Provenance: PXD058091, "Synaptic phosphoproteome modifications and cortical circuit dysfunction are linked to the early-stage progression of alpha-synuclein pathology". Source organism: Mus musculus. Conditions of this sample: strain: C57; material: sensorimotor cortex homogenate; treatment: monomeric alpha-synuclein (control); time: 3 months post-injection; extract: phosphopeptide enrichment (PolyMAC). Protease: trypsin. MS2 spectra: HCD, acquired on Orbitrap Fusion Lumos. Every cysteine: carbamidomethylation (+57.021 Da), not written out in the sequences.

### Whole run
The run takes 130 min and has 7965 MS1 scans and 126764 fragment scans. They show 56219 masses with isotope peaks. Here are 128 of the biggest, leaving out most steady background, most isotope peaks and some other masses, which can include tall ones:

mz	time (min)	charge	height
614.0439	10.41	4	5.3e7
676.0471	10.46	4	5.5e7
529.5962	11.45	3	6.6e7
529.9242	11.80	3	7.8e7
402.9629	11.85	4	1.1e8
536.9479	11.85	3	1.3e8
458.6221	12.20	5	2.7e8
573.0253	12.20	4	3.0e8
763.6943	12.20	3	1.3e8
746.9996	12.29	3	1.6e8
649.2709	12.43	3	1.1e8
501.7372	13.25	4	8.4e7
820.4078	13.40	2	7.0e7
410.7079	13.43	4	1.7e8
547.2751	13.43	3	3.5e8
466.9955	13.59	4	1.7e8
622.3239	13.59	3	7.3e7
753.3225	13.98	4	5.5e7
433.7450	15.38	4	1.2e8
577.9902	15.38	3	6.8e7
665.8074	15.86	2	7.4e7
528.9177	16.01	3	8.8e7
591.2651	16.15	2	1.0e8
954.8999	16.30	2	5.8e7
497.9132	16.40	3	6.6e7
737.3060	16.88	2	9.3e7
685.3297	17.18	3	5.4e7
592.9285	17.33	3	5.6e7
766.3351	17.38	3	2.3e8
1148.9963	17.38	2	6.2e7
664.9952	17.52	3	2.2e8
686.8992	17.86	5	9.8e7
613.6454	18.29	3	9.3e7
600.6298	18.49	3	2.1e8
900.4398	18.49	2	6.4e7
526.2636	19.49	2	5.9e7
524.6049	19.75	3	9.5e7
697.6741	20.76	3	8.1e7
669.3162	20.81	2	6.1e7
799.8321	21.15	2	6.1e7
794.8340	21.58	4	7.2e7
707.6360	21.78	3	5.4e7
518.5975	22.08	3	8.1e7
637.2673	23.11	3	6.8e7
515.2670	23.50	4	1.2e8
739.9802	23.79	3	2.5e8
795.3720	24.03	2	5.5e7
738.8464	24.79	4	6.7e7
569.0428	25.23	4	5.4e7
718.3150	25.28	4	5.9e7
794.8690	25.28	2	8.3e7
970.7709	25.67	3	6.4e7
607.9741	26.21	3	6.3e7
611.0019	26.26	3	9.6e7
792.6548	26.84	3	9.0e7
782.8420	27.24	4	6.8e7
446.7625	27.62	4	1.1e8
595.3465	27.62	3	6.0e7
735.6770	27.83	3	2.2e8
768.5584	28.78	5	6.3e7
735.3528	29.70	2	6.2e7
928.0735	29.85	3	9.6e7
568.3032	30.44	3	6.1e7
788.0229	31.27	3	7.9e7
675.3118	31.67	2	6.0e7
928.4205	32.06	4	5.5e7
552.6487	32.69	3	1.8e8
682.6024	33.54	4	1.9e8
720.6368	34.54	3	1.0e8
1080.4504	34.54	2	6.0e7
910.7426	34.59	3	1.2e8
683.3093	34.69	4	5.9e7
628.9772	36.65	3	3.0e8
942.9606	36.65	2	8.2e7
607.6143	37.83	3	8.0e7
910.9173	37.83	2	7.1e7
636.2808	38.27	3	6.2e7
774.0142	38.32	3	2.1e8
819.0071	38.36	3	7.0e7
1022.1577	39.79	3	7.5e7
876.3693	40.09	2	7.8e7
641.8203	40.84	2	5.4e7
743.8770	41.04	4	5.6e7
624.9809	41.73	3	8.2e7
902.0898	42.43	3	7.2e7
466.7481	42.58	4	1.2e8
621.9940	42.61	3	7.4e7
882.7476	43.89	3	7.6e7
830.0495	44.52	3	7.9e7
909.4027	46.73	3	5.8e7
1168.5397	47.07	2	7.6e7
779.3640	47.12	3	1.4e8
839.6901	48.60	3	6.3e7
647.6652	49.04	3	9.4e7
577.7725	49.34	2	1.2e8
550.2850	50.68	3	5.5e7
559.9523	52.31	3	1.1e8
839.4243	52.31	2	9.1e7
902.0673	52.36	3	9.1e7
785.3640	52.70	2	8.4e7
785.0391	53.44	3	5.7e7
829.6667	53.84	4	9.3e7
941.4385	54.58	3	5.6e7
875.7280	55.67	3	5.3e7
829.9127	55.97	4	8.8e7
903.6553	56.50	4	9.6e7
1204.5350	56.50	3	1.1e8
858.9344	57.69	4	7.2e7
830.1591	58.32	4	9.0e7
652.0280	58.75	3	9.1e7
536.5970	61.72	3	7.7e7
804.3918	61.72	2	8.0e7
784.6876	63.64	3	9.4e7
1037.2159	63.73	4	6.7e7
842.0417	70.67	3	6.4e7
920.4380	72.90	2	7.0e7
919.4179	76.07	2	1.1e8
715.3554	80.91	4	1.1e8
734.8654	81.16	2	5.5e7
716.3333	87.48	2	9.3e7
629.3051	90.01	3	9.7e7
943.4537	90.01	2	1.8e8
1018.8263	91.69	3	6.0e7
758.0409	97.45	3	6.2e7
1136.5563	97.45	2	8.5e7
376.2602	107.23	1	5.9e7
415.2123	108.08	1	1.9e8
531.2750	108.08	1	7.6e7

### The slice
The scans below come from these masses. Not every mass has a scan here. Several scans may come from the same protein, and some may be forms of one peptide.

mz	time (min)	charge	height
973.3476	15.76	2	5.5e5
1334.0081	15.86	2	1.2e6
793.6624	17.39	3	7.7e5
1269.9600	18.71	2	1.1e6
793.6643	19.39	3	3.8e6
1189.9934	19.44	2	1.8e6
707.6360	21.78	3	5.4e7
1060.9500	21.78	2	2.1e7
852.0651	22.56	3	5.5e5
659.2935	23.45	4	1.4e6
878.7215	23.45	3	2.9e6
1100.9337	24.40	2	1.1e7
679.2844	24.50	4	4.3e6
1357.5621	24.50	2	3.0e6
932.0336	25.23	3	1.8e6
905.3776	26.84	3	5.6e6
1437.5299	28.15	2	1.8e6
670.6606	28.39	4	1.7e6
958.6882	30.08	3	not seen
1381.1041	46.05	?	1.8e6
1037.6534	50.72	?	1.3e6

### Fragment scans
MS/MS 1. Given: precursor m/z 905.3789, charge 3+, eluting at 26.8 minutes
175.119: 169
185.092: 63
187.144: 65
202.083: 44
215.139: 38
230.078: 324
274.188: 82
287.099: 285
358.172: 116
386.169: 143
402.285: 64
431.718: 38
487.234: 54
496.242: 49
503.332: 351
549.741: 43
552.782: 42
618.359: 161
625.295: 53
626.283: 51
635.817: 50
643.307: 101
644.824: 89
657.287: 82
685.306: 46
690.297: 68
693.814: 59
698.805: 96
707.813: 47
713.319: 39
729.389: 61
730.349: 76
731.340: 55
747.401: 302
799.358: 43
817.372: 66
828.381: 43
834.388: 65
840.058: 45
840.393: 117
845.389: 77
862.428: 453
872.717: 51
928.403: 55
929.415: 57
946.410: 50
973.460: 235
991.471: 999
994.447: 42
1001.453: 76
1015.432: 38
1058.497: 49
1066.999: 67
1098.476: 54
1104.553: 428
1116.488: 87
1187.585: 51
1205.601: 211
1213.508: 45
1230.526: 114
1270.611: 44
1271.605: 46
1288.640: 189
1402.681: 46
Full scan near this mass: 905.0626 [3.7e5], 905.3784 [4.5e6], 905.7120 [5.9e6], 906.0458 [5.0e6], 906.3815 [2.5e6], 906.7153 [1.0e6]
Match: NDGVKESSES(+79.97)TNT(+79.97)TIEDEDTKVR (confidence 0.70) / NDGVKESSEST(+79.97)NT(+79.97)TIEDEDTKVR (confidence 0.15) / NDGVKESSES(+79.97)TNTT(+79.97)IEDEDTKVR (confidence 0.10)
The site of the modification is ambiguous.
From: Calcium/calmodulin-dependent protein kinase type II subunit alpha (Camk2a, P11798)
Fragment ions (first sequence):
175.119: 169 "y1"
185.092: 63 "none"
187.144: 65 "int. TI-CO"
202.083: 44 "a2"
215.139: 38 "int. TI"
230.078: 324 "b2"
274.188: 82 "y2"
287.099: 285 "b3"
358.172: 116 "a4"
386.169: 143 "b4"
402.285: 64 "y3"
431.718: 38 "y7++"
487.234: 54 "y8-H2O++"
496.242: 49 "y8++"
503.332: 351 "y4"
549.741: 43 "none"
552.782: 42 "y9++"
618.359: 161 "y5"
625.295: 53 "b6-H2O"
626.283: 51 "b6-NH3"
635.817: 50 "none"
643.307: 101 "b6"
644.824: 89 "y11-H3PO4++"
657.287: 82 "none"
685.306: 46 "y11-NH3++"
690.297: 68 "none"
693.814: 59 "y11++"
698.805: 96 "none"
707.813: 47 "none"
713.319: 39 "b7-NH3"
729.389: 61 "y6-H2O"
730.349: 76 "none"
731.340: 55 "none"
747.401: 302 "y6"
799.358: 43 "b8-H2O"
817.372: 66 "b8"
828.381: 43 "none"
834.388: 65 "none"
840.058: 45 "none"
840.393: 117 "none"
845.389: 77 "none"
862.428: 453 "y7"
872.717: 51 "precursor-H3PO4+++"
928.403: 55 "b9-H2O"
929.415: 57 "none"
946.410: 50 "b9"
973.460: 235 "y8-H2O"
991.471: 999 "y8"
994.447: 42 "none"
1001.453: 76 "none"
1015.432: 38 "b10-H3PO4"
1058.497: 49 "none"
1066.999: 67 "none"
1098.476: 54 "none"
1104.553: 428 "y9"
1116.488: 87 "b11-H3PO4"
1187.585: 51 "y10-H2O"
1205.601: 211 "y10"
1213.508: 45 "none"
1230.526: 114 "b12-H3PO4"
1270.611: 44 "none"
1271.605: 46 "none"
1288.640: 189 "y11-H3PO4"
1402.681: 46 "y12-H3PO4"

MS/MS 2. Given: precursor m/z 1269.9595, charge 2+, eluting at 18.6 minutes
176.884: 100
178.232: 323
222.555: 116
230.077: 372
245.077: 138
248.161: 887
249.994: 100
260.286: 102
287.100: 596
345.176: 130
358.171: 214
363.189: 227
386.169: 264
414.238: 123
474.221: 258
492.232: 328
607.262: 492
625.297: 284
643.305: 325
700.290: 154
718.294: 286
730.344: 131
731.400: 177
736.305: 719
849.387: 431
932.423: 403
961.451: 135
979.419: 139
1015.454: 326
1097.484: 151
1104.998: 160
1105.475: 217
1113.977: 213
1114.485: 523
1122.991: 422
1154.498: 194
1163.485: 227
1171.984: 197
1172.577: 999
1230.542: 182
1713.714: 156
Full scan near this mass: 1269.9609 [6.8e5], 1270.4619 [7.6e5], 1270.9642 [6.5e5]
Match: NDGVKESS(+79.97)EST(+79.97)NTT(+79.97)IEDEDTK (confidence 0.20) / NDGVKESS(+79.97)ES(+79.97)TNTT(+79.97)IEDEDTK (confidence 0.20) / NDGVKESSES(+79.97)T(+79.97)NTT(+79.97)IEDEDTK (confidence 0.15) / NDGVKESS(+79.97)ES(+79.97)T(+79.97)NTTIEDEDTK (confidence 0.10)
The site of the modification is ambiguous.
From: Calcium/calmodulin-dependent protein kinase type II subunit alpha (Camk2a, P11798), if the peptide is right
Fragment ions (first sequence):
176.884: 100 "none"
178.232: 323 "none"
222.555: 116 "none"
230.077: 372 "b2"
245.077: 138 "int. ED"
248.161: 887 "y2"
249.994: 100 "none"
260.286: 102 "none"
287.100: 596 "b3"
345.176: 130 "y3-H2O"
358.171: 214 "a4"
363.189: 227 "y3"
386.169: 264 "b4"
414.238: 123 "int. GVKE"
474.221: 258 "y4-H2O"
492.232: 328 "y4"
607.262: 492 "y5"
625.297: 284 "b6-H2O"
643.305: 325 "b6"
700.290: 154 "none"
718.294: 286 "y6-H2O"
730.344: 131 "b7"
731.400: 177 "none"
736.305: 719 "y6"
849.387: 431 "y7"
932.423: 403 "y8-H3PO4"
961.451: 135 "none"
979.419: 139 "none"
1015.454: 326 "none"
1097.484: 151 "none"
1104.998: 160 "none"
1105.475: 217 "none"
1113.977: 213 "none"
1114.485: 523 "none"
1122.991: 422 "none"
1154.498: 194 "none"
1163.485: 227 "none"
1171.984: 197 "none"
1172.577: 999 "none"
1230.542: 182 "none"
1713.714: 156 "none"

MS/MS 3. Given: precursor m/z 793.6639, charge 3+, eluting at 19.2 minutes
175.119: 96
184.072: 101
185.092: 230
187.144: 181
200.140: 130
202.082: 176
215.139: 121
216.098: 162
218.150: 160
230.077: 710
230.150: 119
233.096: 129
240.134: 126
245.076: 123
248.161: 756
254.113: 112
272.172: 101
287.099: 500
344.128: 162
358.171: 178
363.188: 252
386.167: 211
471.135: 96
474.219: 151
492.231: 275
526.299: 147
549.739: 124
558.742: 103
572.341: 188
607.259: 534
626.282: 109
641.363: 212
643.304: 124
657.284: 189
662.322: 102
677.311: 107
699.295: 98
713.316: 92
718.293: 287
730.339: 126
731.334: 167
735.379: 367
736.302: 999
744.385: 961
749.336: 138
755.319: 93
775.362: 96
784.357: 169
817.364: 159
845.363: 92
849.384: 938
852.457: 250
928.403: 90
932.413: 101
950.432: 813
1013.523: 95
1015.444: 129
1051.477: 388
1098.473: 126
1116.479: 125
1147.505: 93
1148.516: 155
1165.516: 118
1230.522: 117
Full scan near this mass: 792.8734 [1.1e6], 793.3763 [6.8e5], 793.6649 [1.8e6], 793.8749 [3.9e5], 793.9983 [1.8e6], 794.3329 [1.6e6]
Match: NDGVKESSES(+79.97)TNTTIEDEDTK (confidence 0.65) / NDGVKESS(+79.97)ESTNTTIEDEDTK (confidence 0.30)
The site of the modification is ambiguous.
From: Calcium/calmodulin-dependent protein kinase type II subunit alpha (Camk2a, P11798)
Fragment ions (first sequence):
175.119: 96 "none"
184.072: 101 "none"
185.092: 230 "none"
187.144: 181 "int. TI-CO"
200.140: 130 "none"
202.082: 176 "a2"
215.139: 121 "int. TI"
216.098: 162 "int. TN"
218.150: 160 "none"
230.077: 710 "b2"
230.150: 119 "y2-H2O"
233.096: 129 "none"
240.134: 126 "none"
245.076: 123 "int. ED"
248.161: 756 "y2"
254.113: 112 "none"
272.172: 101 "none"
287.099: 500 "b3"
344.128: 162 "none"
358.171: 178 "a4"
363.188: 252 "y3"
386.167: 211 "b4"
471.135: 96 "none"
474.219: 151 "y4-H2O"
492.231: 275 "y4"
526.299: 147 "none"
549.739: 124 "none"
558.742: 103 "b11-H3PO4++"
572.341: 188 "none"
607.259: 534 "y5"
626.282: 109 "b6-NH3"
641.363: 212 "none"
643.304: 124 "b6"
657.284: 189 "none"
662.322: 102 "none"
677.311: 107 "none"
699.295: 98 "none"
713.316: 92 "b7-NH3"
718.293: 287 "y6-H2O"
730.339: 126 "b7"
731.334: 167 "none"
735.379: 367 "none"
736.302: 999 "y6"
744.385: 961 "none"
749.336: 138 "none"
755.319: 93 "none"
775.362: 96 "none"
784.357: 169 "none"
817.364: 159 "b8"
845.363: 92 "none"
849.384: 938 "y7"
852.457: 250 "none"
928.403: 90 "b9-H2O"
932.413: 101 "y8-H2O"
950.432: 813 "y8"
1013.523: 95 "none"
1015.444: 129 "b10-H3PO4"
1051.477: 388 "y9"
1098.473: 126 "none"
1116.479: 125 "b11-H3PO4"
1147.505: 93 "y10-H2O"
1148.516: 155 "none"
1165.516: 118 "y10"
1230.522: 117 "b12-H3PO4"

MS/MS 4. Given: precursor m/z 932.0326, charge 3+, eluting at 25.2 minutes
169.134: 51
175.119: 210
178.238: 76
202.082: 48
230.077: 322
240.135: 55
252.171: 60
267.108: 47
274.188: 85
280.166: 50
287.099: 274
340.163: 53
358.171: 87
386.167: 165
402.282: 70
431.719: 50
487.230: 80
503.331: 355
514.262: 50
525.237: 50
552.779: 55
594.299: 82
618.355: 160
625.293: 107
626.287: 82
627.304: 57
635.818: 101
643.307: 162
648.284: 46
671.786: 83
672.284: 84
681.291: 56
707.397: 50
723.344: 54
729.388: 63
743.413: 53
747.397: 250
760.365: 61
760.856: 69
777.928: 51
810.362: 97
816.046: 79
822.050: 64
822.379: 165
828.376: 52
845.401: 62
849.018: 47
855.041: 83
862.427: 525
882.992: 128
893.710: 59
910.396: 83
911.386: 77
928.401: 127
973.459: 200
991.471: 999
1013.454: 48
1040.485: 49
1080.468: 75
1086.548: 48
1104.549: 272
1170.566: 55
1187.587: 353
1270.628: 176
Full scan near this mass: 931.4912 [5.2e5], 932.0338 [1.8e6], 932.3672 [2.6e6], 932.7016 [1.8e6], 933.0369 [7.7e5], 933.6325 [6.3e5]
Match: NDGVKESS(+79.97)ES(+79.97)TNTT(+79.97)IEDEDTKVR (confidence 0.15) / NDGVKES(+79.97)SES(+79.97)TNTT(+79.97)IEDEDTKVR (confidence 0.15) / NDGVKESS(+79.97)EST(+79.97)NTT(+79.97)IEDEDTKVR (confidence 0.15) / NDGVKES(+79.97)SEST(+79.97)NTT(+79.97)IEDEDTKVR (confidence 0.10)
The site of the modification is ambiguous.
From: Calcium/calmodulin-dependent protein kinase type II subunit alpha (Camk2a, P11798), if the peptide is right
Fragment ions (first sequence):
169.134: 51 "none"
175.119: 210 "y1"
178.238: 76 "none"
202.082: 48 "a2"
230.077: 322 "b2"
240.135: 55 "none"
252.171: 60 "y4++"
267.108: 47 "none"
274.188: 85 "y2"
280.166: 50 "none"
287.099: 274 "b3"
340.163: 53 "none"
358.171: 87 "a4"
386.167: 165 "b4"
402.282: 70 "y3"
431.719: 50 "y7++"
487.230: 80 "y8-H2O++"
503.331: 355 "y4"
514.262: 50 "b5"
525.237: 50 "none"
552.779: 55 "y9++"
594.299: 82 "y10-H3PO4++"
618.355: 160 "y5"
625.293: 107 "b6-H2O"
626.287: 82 "none"
627.304: 57 "none"
635.818: 101 "none"
643.307: 162 "b6"
648.284: 46 "none"
671.786: 83 "none"
672.284: 84 "none"
681.291: 56 "none"
707.397: 50 "none"
723.344: 54 "none"
729.388: 63 "y6-H2O"
743.413: 53 "none"
747.397: 250 "y6"
760.365: 61 "none"
760.856: 69 "none"
777.928: 51 "none"
810.362: 97 "none"
816.046: 79 "none"
822.050: 64 "none"
822.379: 165 "none"
828.376: 52 "none"
845.401: 62 "y7-NH3"
849.018: 47 "none"
855.041: 83 "none"
862.427: 525 "y7"
882.992: 128 "none"
893.710: 59 "none"
910.396: 83 "none"
911.386: 77 "none"
928.401: 127 "b9-H3PO4"
973.459: 200 "y8-H2O"
991.471: 999 "y8"
1013.454: 48 "none"
1040.485: 49 "none"
1080.468: 75 "none"
1086.548: 48 "y9-H2O"
1104.549: 272 "y9"
1170.566: 55 "none"
1187.587: 353 "y10-H3PO4"
1270.628: 176 "none"

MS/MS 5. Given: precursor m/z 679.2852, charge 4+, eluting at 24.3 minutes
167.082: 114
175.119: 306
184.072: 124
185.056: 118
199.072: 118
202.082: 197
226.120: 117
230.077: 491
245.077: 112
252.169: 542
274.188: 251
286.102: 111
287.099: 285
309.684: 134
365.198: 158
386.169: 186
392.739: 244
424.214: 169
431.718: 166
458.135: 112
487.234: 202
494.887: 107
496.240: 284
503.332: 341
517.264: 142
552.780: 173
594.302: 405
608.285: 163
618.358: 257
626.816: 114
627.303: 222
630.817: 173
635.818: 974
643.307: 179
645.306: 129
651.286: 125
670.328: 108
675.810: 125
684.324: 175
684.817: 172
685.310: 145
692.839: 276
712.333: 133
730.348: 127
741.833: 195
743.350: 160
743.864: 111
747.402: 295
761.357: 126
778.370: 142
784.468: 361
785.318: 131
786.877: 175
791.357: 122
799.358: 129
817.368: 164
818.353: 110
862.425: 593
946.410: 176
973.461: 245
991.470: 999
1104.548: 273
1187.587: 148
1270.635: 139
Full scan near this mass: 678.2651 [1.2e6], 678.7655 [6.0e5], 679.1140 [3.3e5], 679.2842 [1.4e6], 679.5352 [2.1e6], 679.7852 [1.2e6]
Match: NDGVKESSESTNT(+79.97)T(+79.97)IEDEDTKVR (confidence 0.40) / NDGVKESSEST(+79.97)NTT(+79.97)IEDEDTKVR (confidence 0.20) / NDGVKESSES(+79.97)TNTT(+79.97)IEDEDTKVR (confidence 0.15) / NDGVKESSES(+79.97)T(+79.97)NTTIEDEDTKVR (confidence 0.10)
The site of the modification is ambiguous.
From: Calcium/calmodulin-dependent protein kinase type II subunit alpha (Camk2a, P11798)
Fragment ions (first sequence):
167.082: 114 "none"
175.119: 306 "y1"
184.072: 124 "none"
185.056: 118 "none"
199.072: 118 "none"
202.082: 197 "a2"
226.120: 117 "none"
230.077: 491 "b2"
245.077: 112 "int. ED"
252.169: 542 "y4++"
274.188: 251 "y2"
286.102: 111 "none"
287.099: 285 "b3"
309.684: 134 "y5++"
365.198: 158 "y6-H2O++"
386.169: 186 "b4"
392.739: 244 "none"
424.214: 169 "none"
431.718: 166 "y7++"
458.135: 112 "none"
487.234: 202 "y8-H2O++"
494.887: 107 "none"
496.240: 284 "y8++"
503.332: 341 "y4"
517.264: 142 "none"
552.780: 173 "y9++"
594.302: 405 "y10-H3PO4++"
608.285: 163 "none"
618.358: 257 "y5"
626.816: 114 "none"
627.303: 222 "none"
630.817: 173 "none"
635.818: 974 "none"
643.307: 179 "b6"
645.306: 129 "none"
651.286: 125 "none"
670.328: 108 "none"
675.810: 125 "none"
684.324: 175 "none"
684.817: 172 "y11-H3PO4++"
685.310: 145 "none"
692.839: 276 "none"
712.333: 133 "b7-H2O"
730.348: 127 "b7"
741.833: 195 "y12-H3PO4++"
743.350: 160 "none"
743.864: 111 "none"
747.402: 295 "y6"
761.357: 126 "none"
778.370: 142 "none"
784.468: 361 "none"
785.318: 131 "none"
786.877: 175 "none"
791.357: 122 "none"
799.358: 129 "b8-H2O"
817.368: 164 "b8"
818.353: 110 "none"
862.425: 593 "y7"
946.410: 176 "b9"
973.461: 245 "y8-H2O"
991.470: 999 "y8"
1104.548: 273 "y9"
1187.587: 148 "y10-H3PO4"
1270.635: 139 "none"

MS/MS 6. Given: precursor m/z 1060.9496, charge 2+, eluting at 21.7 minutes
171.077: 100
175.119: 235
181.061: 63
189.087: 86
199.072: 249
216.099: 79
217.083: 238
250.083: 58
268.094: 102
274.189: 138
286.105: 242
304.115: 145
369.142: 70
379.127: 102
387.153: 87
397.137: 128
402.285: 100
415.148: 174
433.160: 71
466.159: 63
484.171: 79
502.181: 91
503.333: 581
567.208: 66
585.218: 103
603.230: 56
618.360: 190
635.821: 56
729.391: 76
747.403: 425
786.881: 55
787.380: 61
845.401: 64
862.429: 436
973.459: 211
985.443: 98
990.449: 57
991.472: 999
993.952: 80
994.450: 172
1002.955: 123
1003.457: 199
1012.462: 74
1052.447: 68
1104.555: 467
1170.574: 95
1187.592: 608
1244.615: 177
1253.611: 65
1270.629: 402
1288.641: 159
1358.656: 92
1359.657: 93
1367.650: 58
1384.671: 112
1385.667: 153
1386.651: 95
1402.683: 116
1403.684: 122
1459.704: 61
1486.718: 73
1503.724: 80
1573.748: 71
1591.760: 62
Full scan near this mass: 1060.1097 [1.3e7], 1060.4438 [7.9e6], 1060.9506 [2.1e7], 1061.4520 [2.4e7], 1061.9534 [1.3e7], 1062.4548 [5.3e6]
Match: ESSESTNTT(+79.97)IEDEDTKVR (confidence 0.90) / ESSESTNT(+79.97)TIEDEDTKVR (confidence 0.05)
The site of the modification is ambiguous.
From: Calcium/calmodulin-dependent protein kinase type II subunit alpha (Camk2a, P11798)
Fragment ions (first sequence):
171.077: 100 "none"
175.119: 235 "y1"
181.061: 63 "none"
189.087: 86 "a2"
199.072: 249 "b2-H2O"
216.099: 79 "int. TN"
217.083: 238 "b2"
250.083: 58 "none"
268.094: 102 "none"
274.189: 138 "y2"
286.105: 242 "b3-H2O"
304.115: 145 "b3"
369.142: 70 "none"
379.127: 102 "none"
387.153: 87 "none"
397.137: 128 "none"
402.285: 100 "y3"
415.148: 174 "b4-H2O"
433.160: 71 "b4"
466.159: 63 "none"
484.171: 79 "none"
502.181: 91 "b5-H2O"
503.333: 581 "y4"
567.208: 66 "none"
585.218: 103 "none"
603.230: 56 "b6-H2O"
618.360: 190 "y5"
635.821: 56 "none"
729.391: 76 "y6-H2O"
747.403: 425 "y6"
786.881: 55 "none"
787.380: 61 "none"
845.401: 64 "y7-NH3"
862.429: 436 "y7"
973.459: 211 "y8-H2O"
985.443: 98 "none"
990.449: 57 "none"
991.472: 999 "y8"
993.952: 80 "none"
994.450: 172 "none"
1002.955: 123 "none"
1003.457: 199 "none"
1012.462: 74 "none"
1052.447: 68 "precursor-NH3++"
1104.555: 467 "y9"
1170.574: 95 "none"
1187.592: 608 "y10-H3PO4"
1244.615: 177 "none"
1253.611: 65 "none"
1270.629: 402 "none"
1288.641: 159 "y11-H3PO4"
1358.656: 92 "none"
1359.657: 93 "none"
1367.650: 58 "none"
1384.671: 112 "none"
1385.667: 153 "none"
1386.651: 95 "none"
1402.683: 116 "y12-H3PO4"
1403.684: 122 "y12-H3PO4 M+1"
1459.704: 61 "none"
1486.718: 73 "none"
1503.724: 80 "y13-H3PO4"
1573.748: 71 "none"
1591.760: 62 "none"

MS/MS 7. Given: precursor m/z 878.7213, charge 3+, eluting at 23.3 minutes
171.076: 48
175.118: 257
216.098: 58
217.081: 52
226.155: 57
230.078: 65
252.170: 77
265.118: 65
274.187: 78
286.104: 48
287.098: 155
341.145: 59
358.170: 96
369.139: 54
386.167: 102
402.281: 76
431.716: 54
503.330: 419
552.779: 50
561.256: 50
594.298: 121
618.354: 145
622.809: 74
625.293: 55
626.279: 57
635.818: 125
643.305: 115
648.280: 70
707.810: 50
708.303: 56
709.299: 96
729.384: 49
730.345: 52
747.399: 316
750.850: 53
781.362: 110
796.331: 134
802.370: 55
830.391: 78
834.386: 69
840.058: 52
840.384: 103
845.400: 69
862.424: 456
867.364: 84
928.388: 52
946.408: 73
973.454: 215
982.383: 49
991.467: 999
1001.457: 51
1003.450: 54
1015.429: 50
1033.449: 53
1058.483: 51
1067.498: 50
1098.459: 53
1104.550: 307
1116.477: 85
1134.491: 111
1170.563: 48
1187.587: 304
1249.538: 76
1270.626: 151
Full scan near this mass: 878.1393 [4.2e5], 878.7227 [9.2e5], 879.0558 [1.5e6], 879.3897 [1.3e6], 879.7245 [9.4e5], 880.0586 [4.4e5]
Against scan 6, the neutral mass is about 513.26 Da heavier. Recurring here: that scan's y2, y3, y4, y5, y6, y7, y8 and y9. Shifted by that mass: scan 6's b4 to 946.408 (b9 here).
Match: NDGVKESSESTNTT(+79.97)IEDEDTKVR (confidence 0.90)
From: Calcium/calmodulin-dependent protein kinase type II subunit alpha (Camk2a, P11798)
Fragment ions:
171.076: 48 "none"
175.118: 257 "y1"
216.098: 58 "int. TN"
217.081: 52 "int. ES"
226.155: 57 "none"
230.078: 65 "b2"
252.170: 77 "y4++"
265.118: 65 "none"
274.187: 78 "y2"
286.104: 48 "none"
287.098: 155 "b3"
341.145: 59 "none"
358.170: 96 "a4"
369.139: 54 "b4-NH3"
386.167: 102 "b4"
402.281: 76 "y3"
431.716: 54 "y7++"
503.330: 419 "y4"
552.779: 50 "y9++"
561.256: 50 "none"
594.298: 121 "y10-H3PO4++"
618.354: 145 "y5"
622.809: 74 "none"
625.293: 55 "b6-H2O"
626.279: 57 "b6-NH3"
635.818: 125 "none"
643.305: 115 "b6"
648.280: 70 "none"
707.810: 50 "none"
708.303: 56 "none"
709.299: 96 "none"
729.384: 49 "y6-H2O"
730.345: 52 "none"
747.399: 316 "y6"
750.850: 53 "none"
781.362: 110 "none"
796.331: 134 "none"
802.370: 55 "none"
830.391: 78 "none"
834.386: 69 "none"
840.058: 52 "none"
840.384: 103 "none"
845.400: 69 "y7-NH3"
862.424: 456 "y7"
867.364: 84 "none"
928.388: 52 "none"
946.408: 73 "b9"
973.454: 215 "y8-H2O"
982.383: 49 "none"
991.467: 999 "y8"
1001.457: 51 "none"
1003.450: 54 "none"
1015.429: 50 "b10-H2O"
1033.449: 53 "b10"
1058.483: 51 "none"
1067.498: 50 "none"
1098.459: 53 "none"
1104.550: 307 "y9"
1116.477: 85 "b11-H2O"
1134.491: 111 "b11"
1170.563: 48 "none"
1187.587: 304 "y10-H3PO4"
1249.538: 76 "none"
1270.626: 151 "none"

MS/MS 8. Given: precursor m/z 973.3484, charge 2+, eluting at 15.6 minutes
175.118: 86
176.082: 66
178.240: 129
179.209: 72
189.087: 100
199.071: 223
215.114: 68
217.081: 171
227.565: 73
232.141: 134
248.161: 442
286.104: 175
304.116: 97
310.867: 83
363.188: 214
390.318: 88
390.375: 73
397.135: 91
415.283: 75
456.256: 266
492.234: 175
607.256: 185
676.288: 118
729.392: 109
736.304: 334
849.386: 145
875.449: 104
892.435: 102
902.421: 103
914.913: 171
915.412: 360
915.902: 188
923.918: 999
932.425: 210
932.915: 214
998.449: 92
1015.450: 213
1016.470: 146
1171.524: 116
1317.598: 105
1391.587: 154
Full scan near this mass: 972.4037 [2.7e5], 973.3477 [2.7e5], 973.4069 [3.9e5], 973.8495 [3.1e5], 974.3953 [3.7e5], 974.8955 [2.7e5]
Match: ESSES(+79.97)TNTT(+79.97)IEDEDTK (confidence 0.35) / ESSEST(+79.97)NTT(+79.97)IEDEDTK (confidence 0.25) / ESSES(+79.97)T(+79.97)NTTIEDEDTK (confidence 0.10) / ESSES(+79.97)TNT(+79.97)TIEDEDTK (confidence 0.10)
The site of the modification is ambiguous.
From: Calcium/calmodulin-dependent protein kinase type II subunit alpha (Camk2a, P11798), if the peptide is right
Fragment ions (first sequence):
175.118: 86 "none"
176.082: 66 "none"
178.240: 129 "none"
179.209: 72 "none"
189.087: 100 "a2"
199.071: 223 "b2-H2O"
215.114: 68 "none"
217.081: 171 "b2"
227.565: 73 "none"
232.141: 134 "none"
248.161: 442 "y2"
286.104: 175 "b3-H2O"
304.116: 97 "b3"
310.867: 83 "none"
363.188: 214 "y3"
390.318: 88 "none"
390.375: 73 "none"
397.135: 91 "none"
415.283: 75 "none"
456.256: 266 "none"
492.234: 175 "y4"
607.256: 185 "y5"
676.288: 118 "none"
729.392: 109 "none"
736.304: 334 "y6"
849.386: 145 "y7"
875.449: 104 "none"
892.435: 102 "none"
902.421: 103 "none"
914.913: 171 "none"
915.412: 360 "none"
915.902: 188 "none"
923.918: 999 "none"
932.425: 210 "y8-H3PO4"
932.915: 214 "none"
998.449: 92 "none"
1015.450: 213 "none"
1016.470: 146 "none"
1171.524: 116 "none"
1317.598: 105 "none"
1391.587: 154 "none"

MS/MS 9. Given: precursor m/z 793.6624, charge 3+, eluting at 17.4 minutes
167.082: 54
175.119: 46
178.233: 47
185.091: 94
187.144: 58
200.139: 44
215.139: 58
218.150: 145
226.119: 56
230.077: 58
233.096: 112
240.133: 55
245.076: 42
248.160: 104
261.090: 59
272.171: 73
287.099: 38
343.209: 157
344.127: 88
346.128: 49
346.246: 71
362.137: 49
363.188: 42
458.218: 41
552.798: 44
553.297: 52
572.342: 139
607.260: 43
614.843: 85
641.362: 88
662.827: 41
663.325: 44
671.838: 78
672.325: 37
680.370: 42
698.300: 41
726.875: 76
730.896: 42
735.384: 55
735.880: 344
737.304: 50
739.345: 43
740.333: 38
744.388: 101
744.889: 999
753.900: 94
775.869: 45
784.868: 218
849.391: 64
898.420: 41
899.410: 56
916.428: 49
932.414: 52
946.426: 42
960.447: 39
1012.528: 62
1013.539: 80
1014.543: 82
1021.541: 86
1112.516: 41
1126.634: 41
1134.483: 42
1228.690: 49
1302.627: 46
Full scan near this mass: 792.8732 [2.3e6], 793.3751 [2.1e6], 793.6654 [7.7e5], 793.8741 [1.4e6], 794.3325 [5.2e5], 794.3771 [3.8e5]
Against scan 7, the neutral mass is about 255.18 Da lighter. The peaks in common include scan 7's b2, b3, b9 and b11. Shifted by that mass: that scan's y4 to 248.160 (y2 here), y7 to 607.260 (y5 here), y9 to 849.391 (y7 here).
Match: NDGVKESSESTNTT(+79.97)IEDEDTK (confidence 0.60) / NDGVKESSESTNT(+79.97)TIEDEDTK (confidence 0.15) / NDGVKESSES(+79.97)TNTTIEDEDTK (confidence 0.05)
The site of the modification is ambiguous.
From: Calcium/calmodulin-dependent protein kinase type II subunit alpha (Camk2a, P11798), if the peptide is right
Fragment ions (first sequence):
167.082: 54 "none"
175.119: 46 "none"
178.233: 47 "none"
185.091: 94 "none"
187.144: 58 "none"
200.139: 44 "none"
215.139: 58 "none"
218.150: 145 "none"
226.119: 56 "none"
230.077: 58 "b2"
233.096: 112 "none"
240.133: 55 "none"
245.076: 42 "none"
248.160: 104 "y2"
261.090: 59 "none"
272.171: 73 "none"
287.099: 38 "b3"
343.209: 157 "none"
344.127: 88 "none"
346.128: 49 "none"
346.246: 71 "none"
362.137: 49 "none"
363.188: 42 "y3"
458.218: 41 "none"
552.798: 44 "none"
553.297: 52 "none"
572.342: 139 "none"
607.260: 43 "y5"
614.843: 85 "none"
641.362: 88 "none"
662.827: 41 "none"
663.325: 44 "none"
671.838: 78 "none"
672.325: 37 "none"
680.370: 42 "none"
698.300: 41 "y18+++"
726.875: 76 "none"
730.896: 42 "none"
735.384: 55 "none"
735.880: 344 "none"
737.304: 50 "none"
739.345: 43 "none"
740.333: 38 "none"
744.388: 101 "none"
744.889: 999 "none"
753.900: 94 "none"
775.869: 45 "none"
784.868: 218 "none"
849.391: 64 "y7"
898.420: 41 "none"
899.410: 56 "none"
916.428: 49 "none"
932.414: 52 "y8-H3PO4"
946.426: 42 "b9"
960.447: 39 "none"
1012.528: 62 "none"
1013.539: 80 "none"
1014.543: 82 "none"
1021.541: 86 "none"
1112.516: 41 "none"
1126.634: 41 "none"
1134.483: 42 "b11"
1228.690: 49 "none"
1302.627: 46 "none"

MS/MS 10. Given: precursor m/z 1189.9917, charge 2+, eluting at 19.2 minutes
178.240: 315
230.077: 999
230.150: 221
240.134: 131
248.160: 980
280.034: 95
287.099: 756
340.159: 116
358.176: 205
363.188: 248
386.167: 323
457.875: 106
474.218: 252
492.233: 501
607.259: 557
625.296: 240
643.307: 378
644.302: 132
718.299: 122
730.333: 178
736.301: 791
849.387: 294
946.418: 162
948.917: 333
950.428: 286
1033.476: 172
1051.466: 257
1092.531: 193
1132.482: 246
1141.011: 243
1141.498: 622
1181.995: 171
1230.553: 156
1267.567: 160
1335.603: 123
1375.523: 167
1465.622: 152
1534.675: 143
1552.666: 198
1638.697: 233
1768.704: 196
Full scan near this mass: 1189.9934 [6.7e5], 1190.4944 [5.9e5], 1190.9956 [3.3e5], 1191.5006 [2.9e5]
Against scan 7, this peptide measures about 255.17 Da lighter. The peaks in common include scan 7's b2, b3, b4, b6 and b9. Shifted by that mass: scan 7's y4 to 248.160 (y2 here), y5 to 363.188 (y3 here), y6 to 492.233 (y4 here), y7 to 607.259 (y5 here), y8 to 736.301 (y6 here).
Match: NDGVKESSES(+79.97)TNTTIEDEDTK (confidence 0.50) / NDGVKESSEST(+79.97)NTTIEDEDTK (confidence 0.25) / NDGVKESSESTNT(+79.97)TIEDEDTK (confidence 0.15)
The site of the modification is ambiguous.
From: Calcium/calmodulin-dependent protein kinase type II subunit alpha (Camk2a, P11798)
Fragment ions (first sequence):
178.240: 315 "none"
230.077: 999 "b2"
230.150: 221 "y2-H2O"
240.134: 131 "none"
248.160: 980 "y2"
280.034: 95 "none"
287.099: 756 "b3"
340.159: 116 "none"
358.176: 205 "a4"
363.188: 248 "y3"
386.167: 323 "b4"
457.875: 106 "none"
474.218: 252 "y4-H2O"
492.233: 501 "y4"
607.259: 557 "y5"
625.296: 240 "b6-H2O"
643.307: 378 "b6"
644.302: 132 "none"
718.299: 122 "y6-H2O"
730.333: 178 "b7"
736.301: 791 "y6"
849.387: 294 "y7"
946.418: 162 "b9"
948.917: 333 "none"
950.428: 286 "y8"
1033.476: 172 "y9-H2O"
1051.466: 257 "none"
1092.531: 193 "none"
1132.482: 246 "none"
1141.011: 243 "precursor-H3PO4++"
1141.498: 622 "none"
1181.995: 171 "none"
1230.553: 156 "none"
1267.567: 160 "none"
1335.603: 123 "y12-H3PO4"
1375.523: 167 "none"
1465.622: 152 "none"
1534.675: 143 "none"
1552.666: 198 "none"
1638.697: 233 "y15-H3PO4"
1768.704: 196 "none"

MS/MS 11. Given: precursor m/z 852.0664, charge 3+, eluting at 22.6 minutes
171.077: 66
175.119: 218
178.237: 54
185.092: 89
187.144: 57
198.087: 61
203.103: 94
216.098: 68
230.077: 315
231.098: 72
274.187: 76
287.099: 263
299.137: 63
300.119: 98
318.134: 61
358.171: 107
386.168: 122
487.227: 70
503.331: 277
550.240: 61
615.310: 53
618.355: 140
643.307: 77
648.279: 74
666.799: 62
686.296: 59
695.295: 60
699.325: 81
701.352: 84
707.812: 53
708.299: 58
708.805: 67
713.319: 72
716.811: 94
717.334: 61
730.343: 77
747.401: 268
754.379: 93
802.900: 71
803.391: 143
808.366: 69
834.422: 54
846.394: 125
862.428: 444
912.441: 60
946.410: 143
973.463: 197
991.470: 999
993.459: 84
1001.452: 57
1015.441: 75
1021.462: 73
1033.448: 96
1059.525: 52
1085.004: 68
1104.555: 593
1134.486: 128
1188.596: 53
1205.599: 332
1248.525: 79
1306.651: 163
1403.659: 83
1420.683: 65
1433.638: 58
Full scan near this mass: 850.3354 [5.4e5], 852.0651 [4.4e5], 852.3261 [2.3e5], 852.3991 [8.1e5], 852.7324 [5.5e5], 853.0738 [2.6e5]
Against scan 7, the neutral mass is about 79.96 Da lighter. Recurring here: scan 7's y1, y2, y4, y5, y6, y7, y8 and y9.
Match: NDGVKESSESTNTTIEDEDTKVR (confidence 0.99)
From: Calcium/calmodulin-dependent protein kinase type II subunit alpha (Camk2a, P11798)
Fragment ions:
171.077: 66 "none"
175.119: 218 "y1"
178.237: 54 "none"
185.092: 89 "int. TT-H2O"
187.144: 57 "none"
198.087: 61 "int. TN-H2O"
203.103: 94 "int. TT"
216.098: 68 "int. TN"
230.077: 315 "b2"
231.098: 72 "none"
274.187: 76 "y2"
287.099: 263 "b3"
299.137: 63 "none"
300.119: 98 "none"
318.134: 61 "none"
358.171: 107 "a4"
386.168: 122 "b4"
487.227: 70 "y8-H2O++"
503.331: 277 "y4"
550.240: 61 "none"
615.310: 53 "a6"
618.355: 140 "y5"
643.307: 77 "b6"
648.279: 74 "none"
666.799: 62 "none"
686.296: 59 "none"
695.295: 60 "none"
699.325: 81 "none"
701.352: 84 "none"
707.812: 53 "none"
708.299: 58 "none"
708.805: 67 "none"
713.319: 72 "b7-NH3"
716.811: 94 "b14-H2O++"
717.334: 61 "none"
730.343: 77 "b7"
747.401: 268 "y6"
754.379: 93 "none"
802.900: 71 "none"
803.391: 143 "none"
808.366: 69 "none"
834.422: 54 "none"
846.394: 125 "precursor-NH3+++"
862.428: 444 "y7"
912.441: 60 "none"
946.410: 143 "b9"
973.463: 197 "y8-H2O"
991.470: 999 "y8"
993.459: 84 "none"
1001.452: 57 "none"
1015.441: 75 "b10-H2O"
1021.462: 73 "none"
1033.448: 96 "b10"
1059.525: 52 "none"
1085.004: 68 "y19++"
1104.555: 593 "y9"
1134.486: 128 "b11"
1188.596: 53 "none"
1205.599: 332 "y10"
1248.525: 79 "b12"
1306.651: 163 "y11"
1403.659: 83 "y12-NH3"
1420.683: 65 "y12"
1433.638: 58 "none"

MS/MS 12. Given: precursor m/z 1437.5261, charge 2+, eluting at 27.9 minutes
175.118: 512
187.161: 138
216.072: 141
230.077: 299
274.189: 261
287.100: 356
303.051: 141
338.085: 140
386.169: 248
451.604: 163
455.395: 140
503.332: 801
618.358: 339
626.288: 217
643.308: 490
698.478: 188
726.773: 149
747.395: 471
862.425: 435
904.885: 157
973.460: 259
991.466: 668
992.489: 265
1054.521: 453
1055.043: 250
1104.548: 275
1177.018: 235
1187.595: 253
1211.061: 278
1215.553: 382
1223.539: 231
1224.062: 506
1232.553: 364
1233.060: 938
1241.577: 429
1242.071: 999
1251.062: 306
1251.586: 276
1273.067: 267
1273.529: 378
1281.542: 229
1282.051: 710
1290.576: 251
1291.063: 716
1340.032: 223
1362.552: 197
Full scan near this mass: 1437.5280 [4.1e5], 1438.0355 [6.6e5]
Match: NDGVKES(+79.97)S(+79.97)ES(+79.97)TNTT(+79.97)IEDEDTKVR (confidence 0.10) / NDGVKES(+79.97)S(+79.97)ESTNT(+79.97)T(+79.97)IEDEDTKVR (confidence 0.10) / NDGVKES(+79.97)SES(+79.97)TNT(+79.97)T(+79.97)IEDEDTKVR (confidence 0.10) / NDGVKES(+79.97)S(+79.97)EST(+79.97)NTT(+79.97)IEDEDTKVR (confidence 0.10)
The site of the modification is ambiguous.
From: Calcium/calmodulin-dependent protein kinase type II subunit alpha (Camk2a, P11798), if the peptide is right
Fragment ions (first sequence):
175.118: 512 "y1"
187.161: 138 "none"
216.072: 141 "none"
230.077: 299 "b2"
274.189: 261 "y2"
287.100: 356 "b3"
303.051: 141 "none"
338.085: 140 "none"
386.169: 248 "b4"
451.604: 163 "none"
455.395: 140 "none"
503.332: 801 "y4"
618.358: 339 "y5"
626.288: 217 "b6-NH3"
643.308: 490 "b6"
698.478: 188 "none"
726.773: 149 "none"
747.395: 471 "y6"
862.425: 435 "y7"
904.885: 157 "none"
973.460: 259 "y8-H2O"
991.466: 668 "y8"
992.489: 265 "none"
1054.521: 453 "none"
1055.043: 250 "none"
1104.548: 275 "y9"
1177.018: 235 "none"
1187.595: 253 "y10-H3PO4"
1211.061: 278 "none"
1215.553: 382 "none"
1223.539: 231 "none"
1224.062: 506 "none"
1232.553: 364 "none"
1233.060: 938 "none"
1241.577: 429 "none"
1242.071: 999 "none"
1251.062: 306 "none"
1251.586: 276 "none"
1273.067: 267 "none"
1273.529: 378 "none"
1281.542: 229 "none"
1282.051: 710 "none"
1290.576: 251 "none"
1291.063: 716 "none"
1340.032: 223 "none"
1362.552: 197 "none"

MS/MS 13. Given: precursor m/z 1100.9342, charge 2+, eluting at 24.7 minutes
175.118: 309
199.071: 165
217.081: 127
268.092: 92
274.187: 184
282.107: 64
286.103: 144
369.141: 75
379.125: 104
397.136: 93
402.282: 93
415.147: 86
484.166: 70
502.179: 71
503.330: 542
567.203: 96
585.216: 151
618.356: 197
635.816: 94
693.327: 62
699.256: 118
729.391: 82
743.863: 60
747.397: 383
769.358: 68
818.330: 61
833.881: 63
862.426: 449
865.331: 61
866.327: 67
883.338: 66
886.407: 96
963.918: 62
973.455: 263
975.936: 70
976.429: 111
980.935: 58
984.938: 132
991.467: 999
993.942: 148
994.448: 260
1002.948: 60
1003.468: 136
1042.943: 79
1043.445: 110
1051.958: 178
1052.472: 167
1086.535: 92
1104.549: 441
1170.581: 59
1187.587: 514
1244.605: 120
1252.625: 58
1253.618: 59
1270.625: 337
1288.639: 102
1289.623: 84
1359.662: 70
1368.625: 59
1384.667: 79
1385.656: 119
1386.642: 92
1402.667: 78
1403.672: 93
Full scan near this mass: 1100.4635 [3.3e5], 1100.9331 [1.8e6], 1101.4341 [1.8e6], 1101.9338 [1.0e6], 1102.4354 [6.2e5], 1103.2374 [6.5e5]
Match: ESSES(+79.97)TNTT(+79.97)IEDEDTKVR (confidence 0.45) / ESSEST(+79.97)NTT(+79.97)IEDEDTKVR (confidence 0.20) / ESS(+79.97)ESTNTT(+79.97)IEDEDTKVR (confidence 0.20)
The site of the modification is ambiguous.
From: Calcium/calmodulin-dependent protein kinase type II subunit alpha (Camk2a, P11798)
Fragment ions (first sequence):
175.118: 309 "y1"
199.071: 165 "b2-H2O"
217.081: 127 "b2"
268.092: 92 "none"
274.187: 184 "y2"
282.107: 64 "none"
286.103: 144 "b3-H2O"
369.141: 75 "none"
379.125: 104 "none"
397.136: 93 "none"
402.282: 93 "y3"
415.147: 86 "b4-H2O"
484.166: 70 "none"
502.179: 71 "b5-H3PO4"
503.330: 542 "y4"
567.203: 96 "none"
585.216: 151 "none"
618.356: 197 "y5"
635.816: 94 "none"
693.327: 62 "none"
699.256: 118 "none"
729.391: 82 "y6-H2O"
743.863: 60 "none"
747.397: 383 "y6"
769.358: 68 "none"
818.330: 61 "none"
833.881: 63 "none"
862.426: 449 "y7"
865.331: 61 "none"
866.327: 67 "none"
883.338: 66 "none"
886.407: 96 "none"
963.918: 62 "none"
973.455: 263 "y8-H2O"
975.936: 70 "none"
976.429: 111 "none"
980.935: 58 "none"
984.938: 132 "none"
991.467: 999 "y8"
993.942: 148 "none"
994.448: 260 "none"
1002.948: 60 "none"
1003.468: 136 "none"
1042.943: 79 "none"
1043.445: 110 "none"
1051.958: 178 "none"
1052.472: 167 "none"
1086.535: 92 "y9-H2O"
1104.549: 441 "y9"
1170.581: 59 "none"
1187.587: 514 "y10-H3PO4"
1244.605: 120 "none"
1252.625: 58 "none"
1253.618: 59 "none"
1270.625: 337 "none"
1288.639: 102 "y11-H3PO4"
1289.623: 84 "none"
1359.662: 70 "none"
1368.625: 59 "none"
1384.667: 79 "none"
1385.656: 119 "none"
1386.642: 92 "none"
1402.667: 78 "y12-H3PO4"
1403.672: 93 "y12-H3PO4 M+1"

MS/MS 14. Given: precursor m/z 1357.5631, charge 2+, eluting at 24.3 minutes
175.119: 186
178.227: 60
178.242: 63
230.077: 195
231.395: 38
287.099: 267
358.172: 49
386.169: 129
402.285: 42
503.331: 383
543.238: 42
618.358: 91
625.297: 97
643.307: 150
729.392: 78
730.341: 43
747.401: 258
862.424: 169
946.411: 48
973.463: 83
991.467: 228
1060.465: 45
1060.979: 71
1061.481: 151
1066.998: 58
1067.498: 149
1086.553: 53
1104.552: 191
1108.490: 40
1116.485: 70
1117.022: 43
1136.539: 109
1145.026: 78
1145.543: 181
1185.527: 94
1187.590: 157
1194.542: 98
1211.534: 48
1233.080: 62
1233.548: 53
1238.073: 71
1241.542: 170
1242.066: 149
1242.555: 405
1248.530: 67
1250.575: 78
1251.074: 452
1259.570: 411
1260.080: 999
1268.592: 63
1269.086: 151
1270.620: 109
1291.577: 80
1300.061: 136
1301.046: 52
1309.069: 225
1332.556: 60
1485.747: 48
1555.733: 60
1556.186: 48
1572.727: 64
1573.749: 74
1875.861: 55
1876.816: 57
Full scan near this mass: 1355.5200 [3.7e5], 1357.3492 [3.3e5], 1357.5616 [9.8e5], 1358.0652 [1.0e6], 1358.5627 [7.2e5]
Relative to scan 7, this peptide measures about 79.97 Da heavier. Shared peaks include scan 7's y1, y3, y4, y5, y6, y7, y8 and y9.
Match: NDGVKESSESTNT(+79.97)T(+79.97)IEDEDTKVR (confidence 0.65) / NDGVKESSES(+79.97)TNTT(+79.97)IEDEDTKVR (confidence 0.15) / NDGVKESSEST(+79.97)NTT(+79.97)IEDEDTKVR (confidence 0.10)
The site of the modification is ambiguous.
From: Calcium/calmodulin-dependent protein kinase type II subunit alpha (Camk2a, P11798)
Fragment ions (first sequence):
175.119: 186 "y1"
178.227: 60 "none"
178.242: 63 "none"
230.077: 195 "b2"
231.395: 38 "none"
287.099: 267 "b3"
358.172: 49 "a4"
386.169: 129 "b4"
402.285: 42 "y3"
503.331: 383 "y4"
543.238: 42 "none"
618.358: 91 "y5"
625.297: 97 "b6-H2O"
643.307: 150 "b6"
729.392: 78 "y6-H2O"
730.341: 43 "b7"
747.401: 258 "y6"
862.424: 169 "y7"
946.411: 48 "b9"
973.463: 83 "y8-H2O"
991.467: 228 "y8"
1060.465: 45 "none"
1060.979: 71 "none"
1061.481: 151 "none"
1066.998: 58 "none"
1067.498: 149 "none"
1086.553: 53 "y9-H2O"
1104.552: 191 "y9"
1108.490: 40 "none"
1116.485: 70 "b11-H2O"
1117.022: 43 "none"
1136.539: 109 "none"
1145.026: 78 "none"
1145.543: 181 "none"
1185.527: 94 "none"
1187.590: 157 "y10-H3PO4"
1194.542: 98 "none"
1211.534: 48 "none"
1233.080: 62 "none"
1233.548: 53 "none"
1238.073: 71 "none"
1241.542: 170 "none"
1242.066: 149 "none"
1242.555: 405 "none"
1248.530: 67 "b12"
1250.575: 78 "none"
1251.074: 452 "none"
1259.570: 411 "none"
1260.080: 999 "none"
1268.592: 63 "none"
1269.086: 151 "none"
1270.620: 109 "none"
1291.577: 80 "none"
1300.061: 136 "none"
1301.046: 52 "none"
1309.069: 225 "none"
1332.556: 60 "none"
1485.747: 48 "none"
1555.733: 60 "none"
1556.186: 48 "none"
1572.727: 64 "none"
1573.749: 74 "none"
1875.861: 55 "none"
1876.816: 57 "none"

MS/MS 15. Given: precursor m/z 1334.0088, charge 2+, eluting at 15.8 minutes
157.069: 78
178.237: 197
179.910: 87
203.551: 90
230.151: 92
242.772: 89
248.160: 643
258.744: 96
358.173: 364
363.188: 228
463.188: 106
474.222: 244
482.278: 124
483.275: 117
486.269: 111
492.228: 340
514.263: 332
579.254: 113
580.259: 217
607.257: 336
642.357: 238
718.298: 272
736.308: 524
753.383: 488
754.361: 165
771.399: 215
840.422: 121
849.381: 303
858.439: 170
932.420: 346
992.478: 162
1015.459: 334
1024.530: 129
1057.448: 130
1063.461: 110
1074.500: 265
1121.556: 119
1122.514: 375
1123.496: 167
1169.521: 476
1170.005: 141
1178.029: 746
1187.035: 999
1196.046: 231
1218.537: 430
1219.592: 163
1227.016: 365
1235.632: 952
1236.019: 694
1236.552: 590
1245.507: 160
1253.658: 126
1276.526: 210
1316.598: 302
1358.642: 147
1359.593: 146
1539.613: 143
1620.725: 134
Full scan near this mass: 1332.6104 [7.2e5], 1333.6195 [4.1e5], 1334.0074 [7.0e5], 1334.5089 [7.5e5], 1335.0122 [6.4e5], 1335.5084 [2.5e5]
Match: KNDGVKESSES(+79.97)TNT(+79.97)T(+79.97)IEDEDTK (confidence 0.30) / KNDGVKESSES(+79.97)T(+79.97)NTT(+79.97)IEDEDTK (confidence 0.20) / KNDGVKESSEST(+79.97)NT(+79.97)T(+79.97)IEDEDTK (confidence 0.15) / KNDGVKESSES(+79.97)T(+79.97)NT(+79.97)TIEDEDTK (confidence 0.05)
The site of the modification is ambiguous.
From: Calcium/calmodulin-dependent protein kinase type II subunit alpha (Camk2a, P11798), if the peptide is right
Fragment ions (first sequence):
157.069: 78 "none"
178.237: 197 "none"
179.910: 87 "none"
203.551: 90 "none"
230.151: 92 "y2-H2O"
242.772: 89 "none"
248.160: 643 "y2"
258.744: 96 "none"
358.173: 364 "b3"
363.188: 228 "y3"
463.188: 106 "none"
474.222: 244 "y4-H2O"
482.278: 124 "none"
483.275: 117 "none"
486.269: 111 "a5"
492.228: 340 "y4"
514.263: 332 "b5"
579.254: 113 "none"
580.259: 217 "none"
607.257: 336 "y5"
642.357: 238 "b6"
718.298: 272 "y6-H2O"
736.308: 524 "y6"
753.383: 488 "b7-H2O"
754.361: 165 "b7-NH3"
771.399: 215 "b7"
840.422: 121 "b8-H2O"
849.381: 303 "y7"
858.439: 170 "b8"
932.420: 346 "y8-H3PO4"
992.478: 162 "none"
1015.459: 334 "none"
1024.530: 129 "none"
1057.448: 130 "none"
1063.461: 110 "none"
1074.500: 265 "b10"
1121.556: 119 "none"
1122.514: 375 "none"
1123.496: 167 "none"
1169.521: 476 "none"
1170.005: 141 "none"
1178.029: 746 "none"
1187.035: 999 "none"
1196.046: 231 "none"
1218.537: 430 "none"
1219.592: 163 "none"
1227.016: 365 "none"
1235.632: 952 "none"
1236.019: 694 "none"
1236.552: 590 "none"
1245.507: 160 "none"
1253.658: 126 "none"
1276.526: 210 "none"
1316.598: 302 "none"
1358.642: 147 "b13-H3PO4"
1359.593: 146 "none"
1539.613: 143 "b14-H3PO4"
1620.725: 134 "none"

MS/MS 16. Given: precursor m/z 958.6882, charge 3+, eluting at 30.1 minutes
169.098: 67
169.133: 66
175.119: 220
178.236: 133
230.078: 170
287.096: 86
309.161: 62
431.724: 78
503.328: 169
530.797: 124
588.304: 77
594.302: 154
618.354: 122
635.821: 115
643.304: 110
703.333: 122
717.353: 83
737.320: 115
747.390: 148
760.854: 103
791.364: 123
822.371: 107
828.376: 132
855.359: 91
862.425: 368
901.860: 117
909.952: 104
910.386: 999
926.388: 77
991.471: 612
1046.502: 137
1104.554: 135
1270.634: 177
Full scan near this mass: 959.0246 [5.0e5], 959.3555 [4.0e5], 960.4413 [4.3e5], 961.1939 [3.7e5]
Match: NDGVKES(+79.97)S(+79.97)ES(+79.97)T(+79.97)NTTIEDEDTKVR (confidence 0.15) / NDGVKES(+79.97)S(+79.97)ES(+79.97)TNTT(+79.97)IEDEDTKVR (confidence 0.10) / NDGVKES(+79.97)S(+79.97)ES(+79.97)TNT(+79.97)TIEDEDTKVR (confidence 0.10) / NDGVKESS(+79.97)ES(+79.97)T(+79.97)NTT(+79.97)IEDEDTKVR (confidence 0.05)
The site of the modification is ambiguous.
From: Calcium/calmodulin-dependent protein kinase type II subunit alpha (Camk2a, P11798), if the peptide is right
Fragment ions (first sequence):
169.098: 67 "none"
169.133: 66 "none"
175.119: 220 "y1"
178.236: 133 "none"
230.078: 170 "b2"
287.096: 86 "b3"
309.161: 62 "none"
431.724: 78 "y7++"
503.328: 169 "y4"
530.797: 124 "none"
588.304: 77 "none"
594.302: 154 "y10-H2O++"
618.354: 122 "y5"
635.821: 115 "none"
643.304: 110 "b6"
703.333: 122 "none"
717.353: 83 "none"
737.320: 115 "none"
747.390: 148 "y6"
760.854: 103 "none"
791.364: 123 "none"
822.371: 107 "none"
828.376: 132 "none"
855.359: 91 "none"
862.425: 368 "y7"
901.860: 117 "none"
909.952: 104 "none"
910.386: 999 "none"
926.388: 77 "none"
991.471: 612 "y8"
1046.502: 137 "none"
1104.554: 135 "y9"
1270.634: 177 "none"

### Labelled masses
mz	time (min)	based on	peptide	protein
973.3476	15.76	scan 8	ESSES(+79.97)TNTT(+79.97)IEDEDTK (only a guess)	Camk2a, if the peptide is right
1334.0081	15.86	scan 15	KNDGVKESSES(+79.97)TNT(+79.97)T(+79.97)IEDEDTK (only a guess)	Camk2a, if the peptide is right
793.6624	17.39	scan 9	NDGVKESSESTNTT(+79.97)IEDEDTK (uncertain)	Camk2a, if the peptide is right
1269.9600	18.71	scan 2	NDGVKESS(+79.97)EST(+79.97)NTT(+79.97)IEDEDTK (only a guess)	Camk2a, if the peptide is right
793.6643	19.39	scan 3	NDGVKESSES(+79.97)TNTTIEDEDTK (site uncertain)	Camk2a
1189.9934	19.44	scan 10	NDGVKESSES(+79.97)TNTTIEDEDTK (site uncertain)	Camk2a
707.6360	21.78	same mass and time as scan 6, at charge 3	ESSESTNTT(+79.97)IEDEDTKVR (site uncertain)	Camk2a
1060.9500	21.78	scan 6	ESSESTNTT(+79.97)IEDEDTKVR (site uncertain)	Camk2a
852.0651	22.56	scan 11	NDGVKESSESTNTTIEDEDTKVR	Camk2a
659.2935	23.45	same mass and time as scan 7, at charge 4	NDGVKESSESTNTT(+79.97)IEDEDTKVR	Camk2a
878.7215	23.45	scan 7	NDGVKESSESTNTT(+79.97)IEDEDTKVR	Camk2a
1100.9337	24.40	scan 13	ESSES(+79.97)TNTT(+79.97)IEDEDTKVR (site uncertain)	Camk2a
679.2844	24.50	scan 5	NDGVKESSESTNT(+79.97)T(+79.97)IEDEDTKVR (site uncertain)	Camk2a
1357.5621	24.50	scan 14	NDGVKESSESTNT(+79.97)T(+79.97)IEDEDTKVR (site uncertain)	Camk2a
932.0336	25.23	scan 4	NDGVKESS(+79.97)ES(+79.97)TNTT(+79.97)IEDEDTKVR (only a guess)	Camk2a, if the peptide is right
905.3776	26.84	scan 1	NDGVKESSES(+79.97)TNT(+79.97)TIEDEDTKVR (site uncertain)	Camk2a
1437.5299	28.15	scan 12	NDGVKES(+79.97)S(+79.97)ES(+79.97)TNTT(+79.97)IEDEDTKVR (only a guess)	Camk2a, if the peptide is right
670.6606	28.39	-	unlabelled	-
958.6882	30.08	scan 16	NDGVKES(+79.97)S(+79.97)ES(+79.97)T(+79.97)NTTIEDEDTKVR (only a guess)	Camk2a, if the peptide is right
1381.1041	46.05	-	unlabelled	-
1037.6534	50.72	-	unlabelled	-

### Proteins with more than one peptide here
- Scans 1, 3, 5, 6, 7, 10, 11, 13 and 14: 3 peptides of Calcium/calmodulin-dependent protein kinase type II subunit alpha (Camk2a, P11798). These scans cover residues 324-346 of its 478 residues. Scans 2, 4, 8, 9, 12, 15 and 16 may belong here too.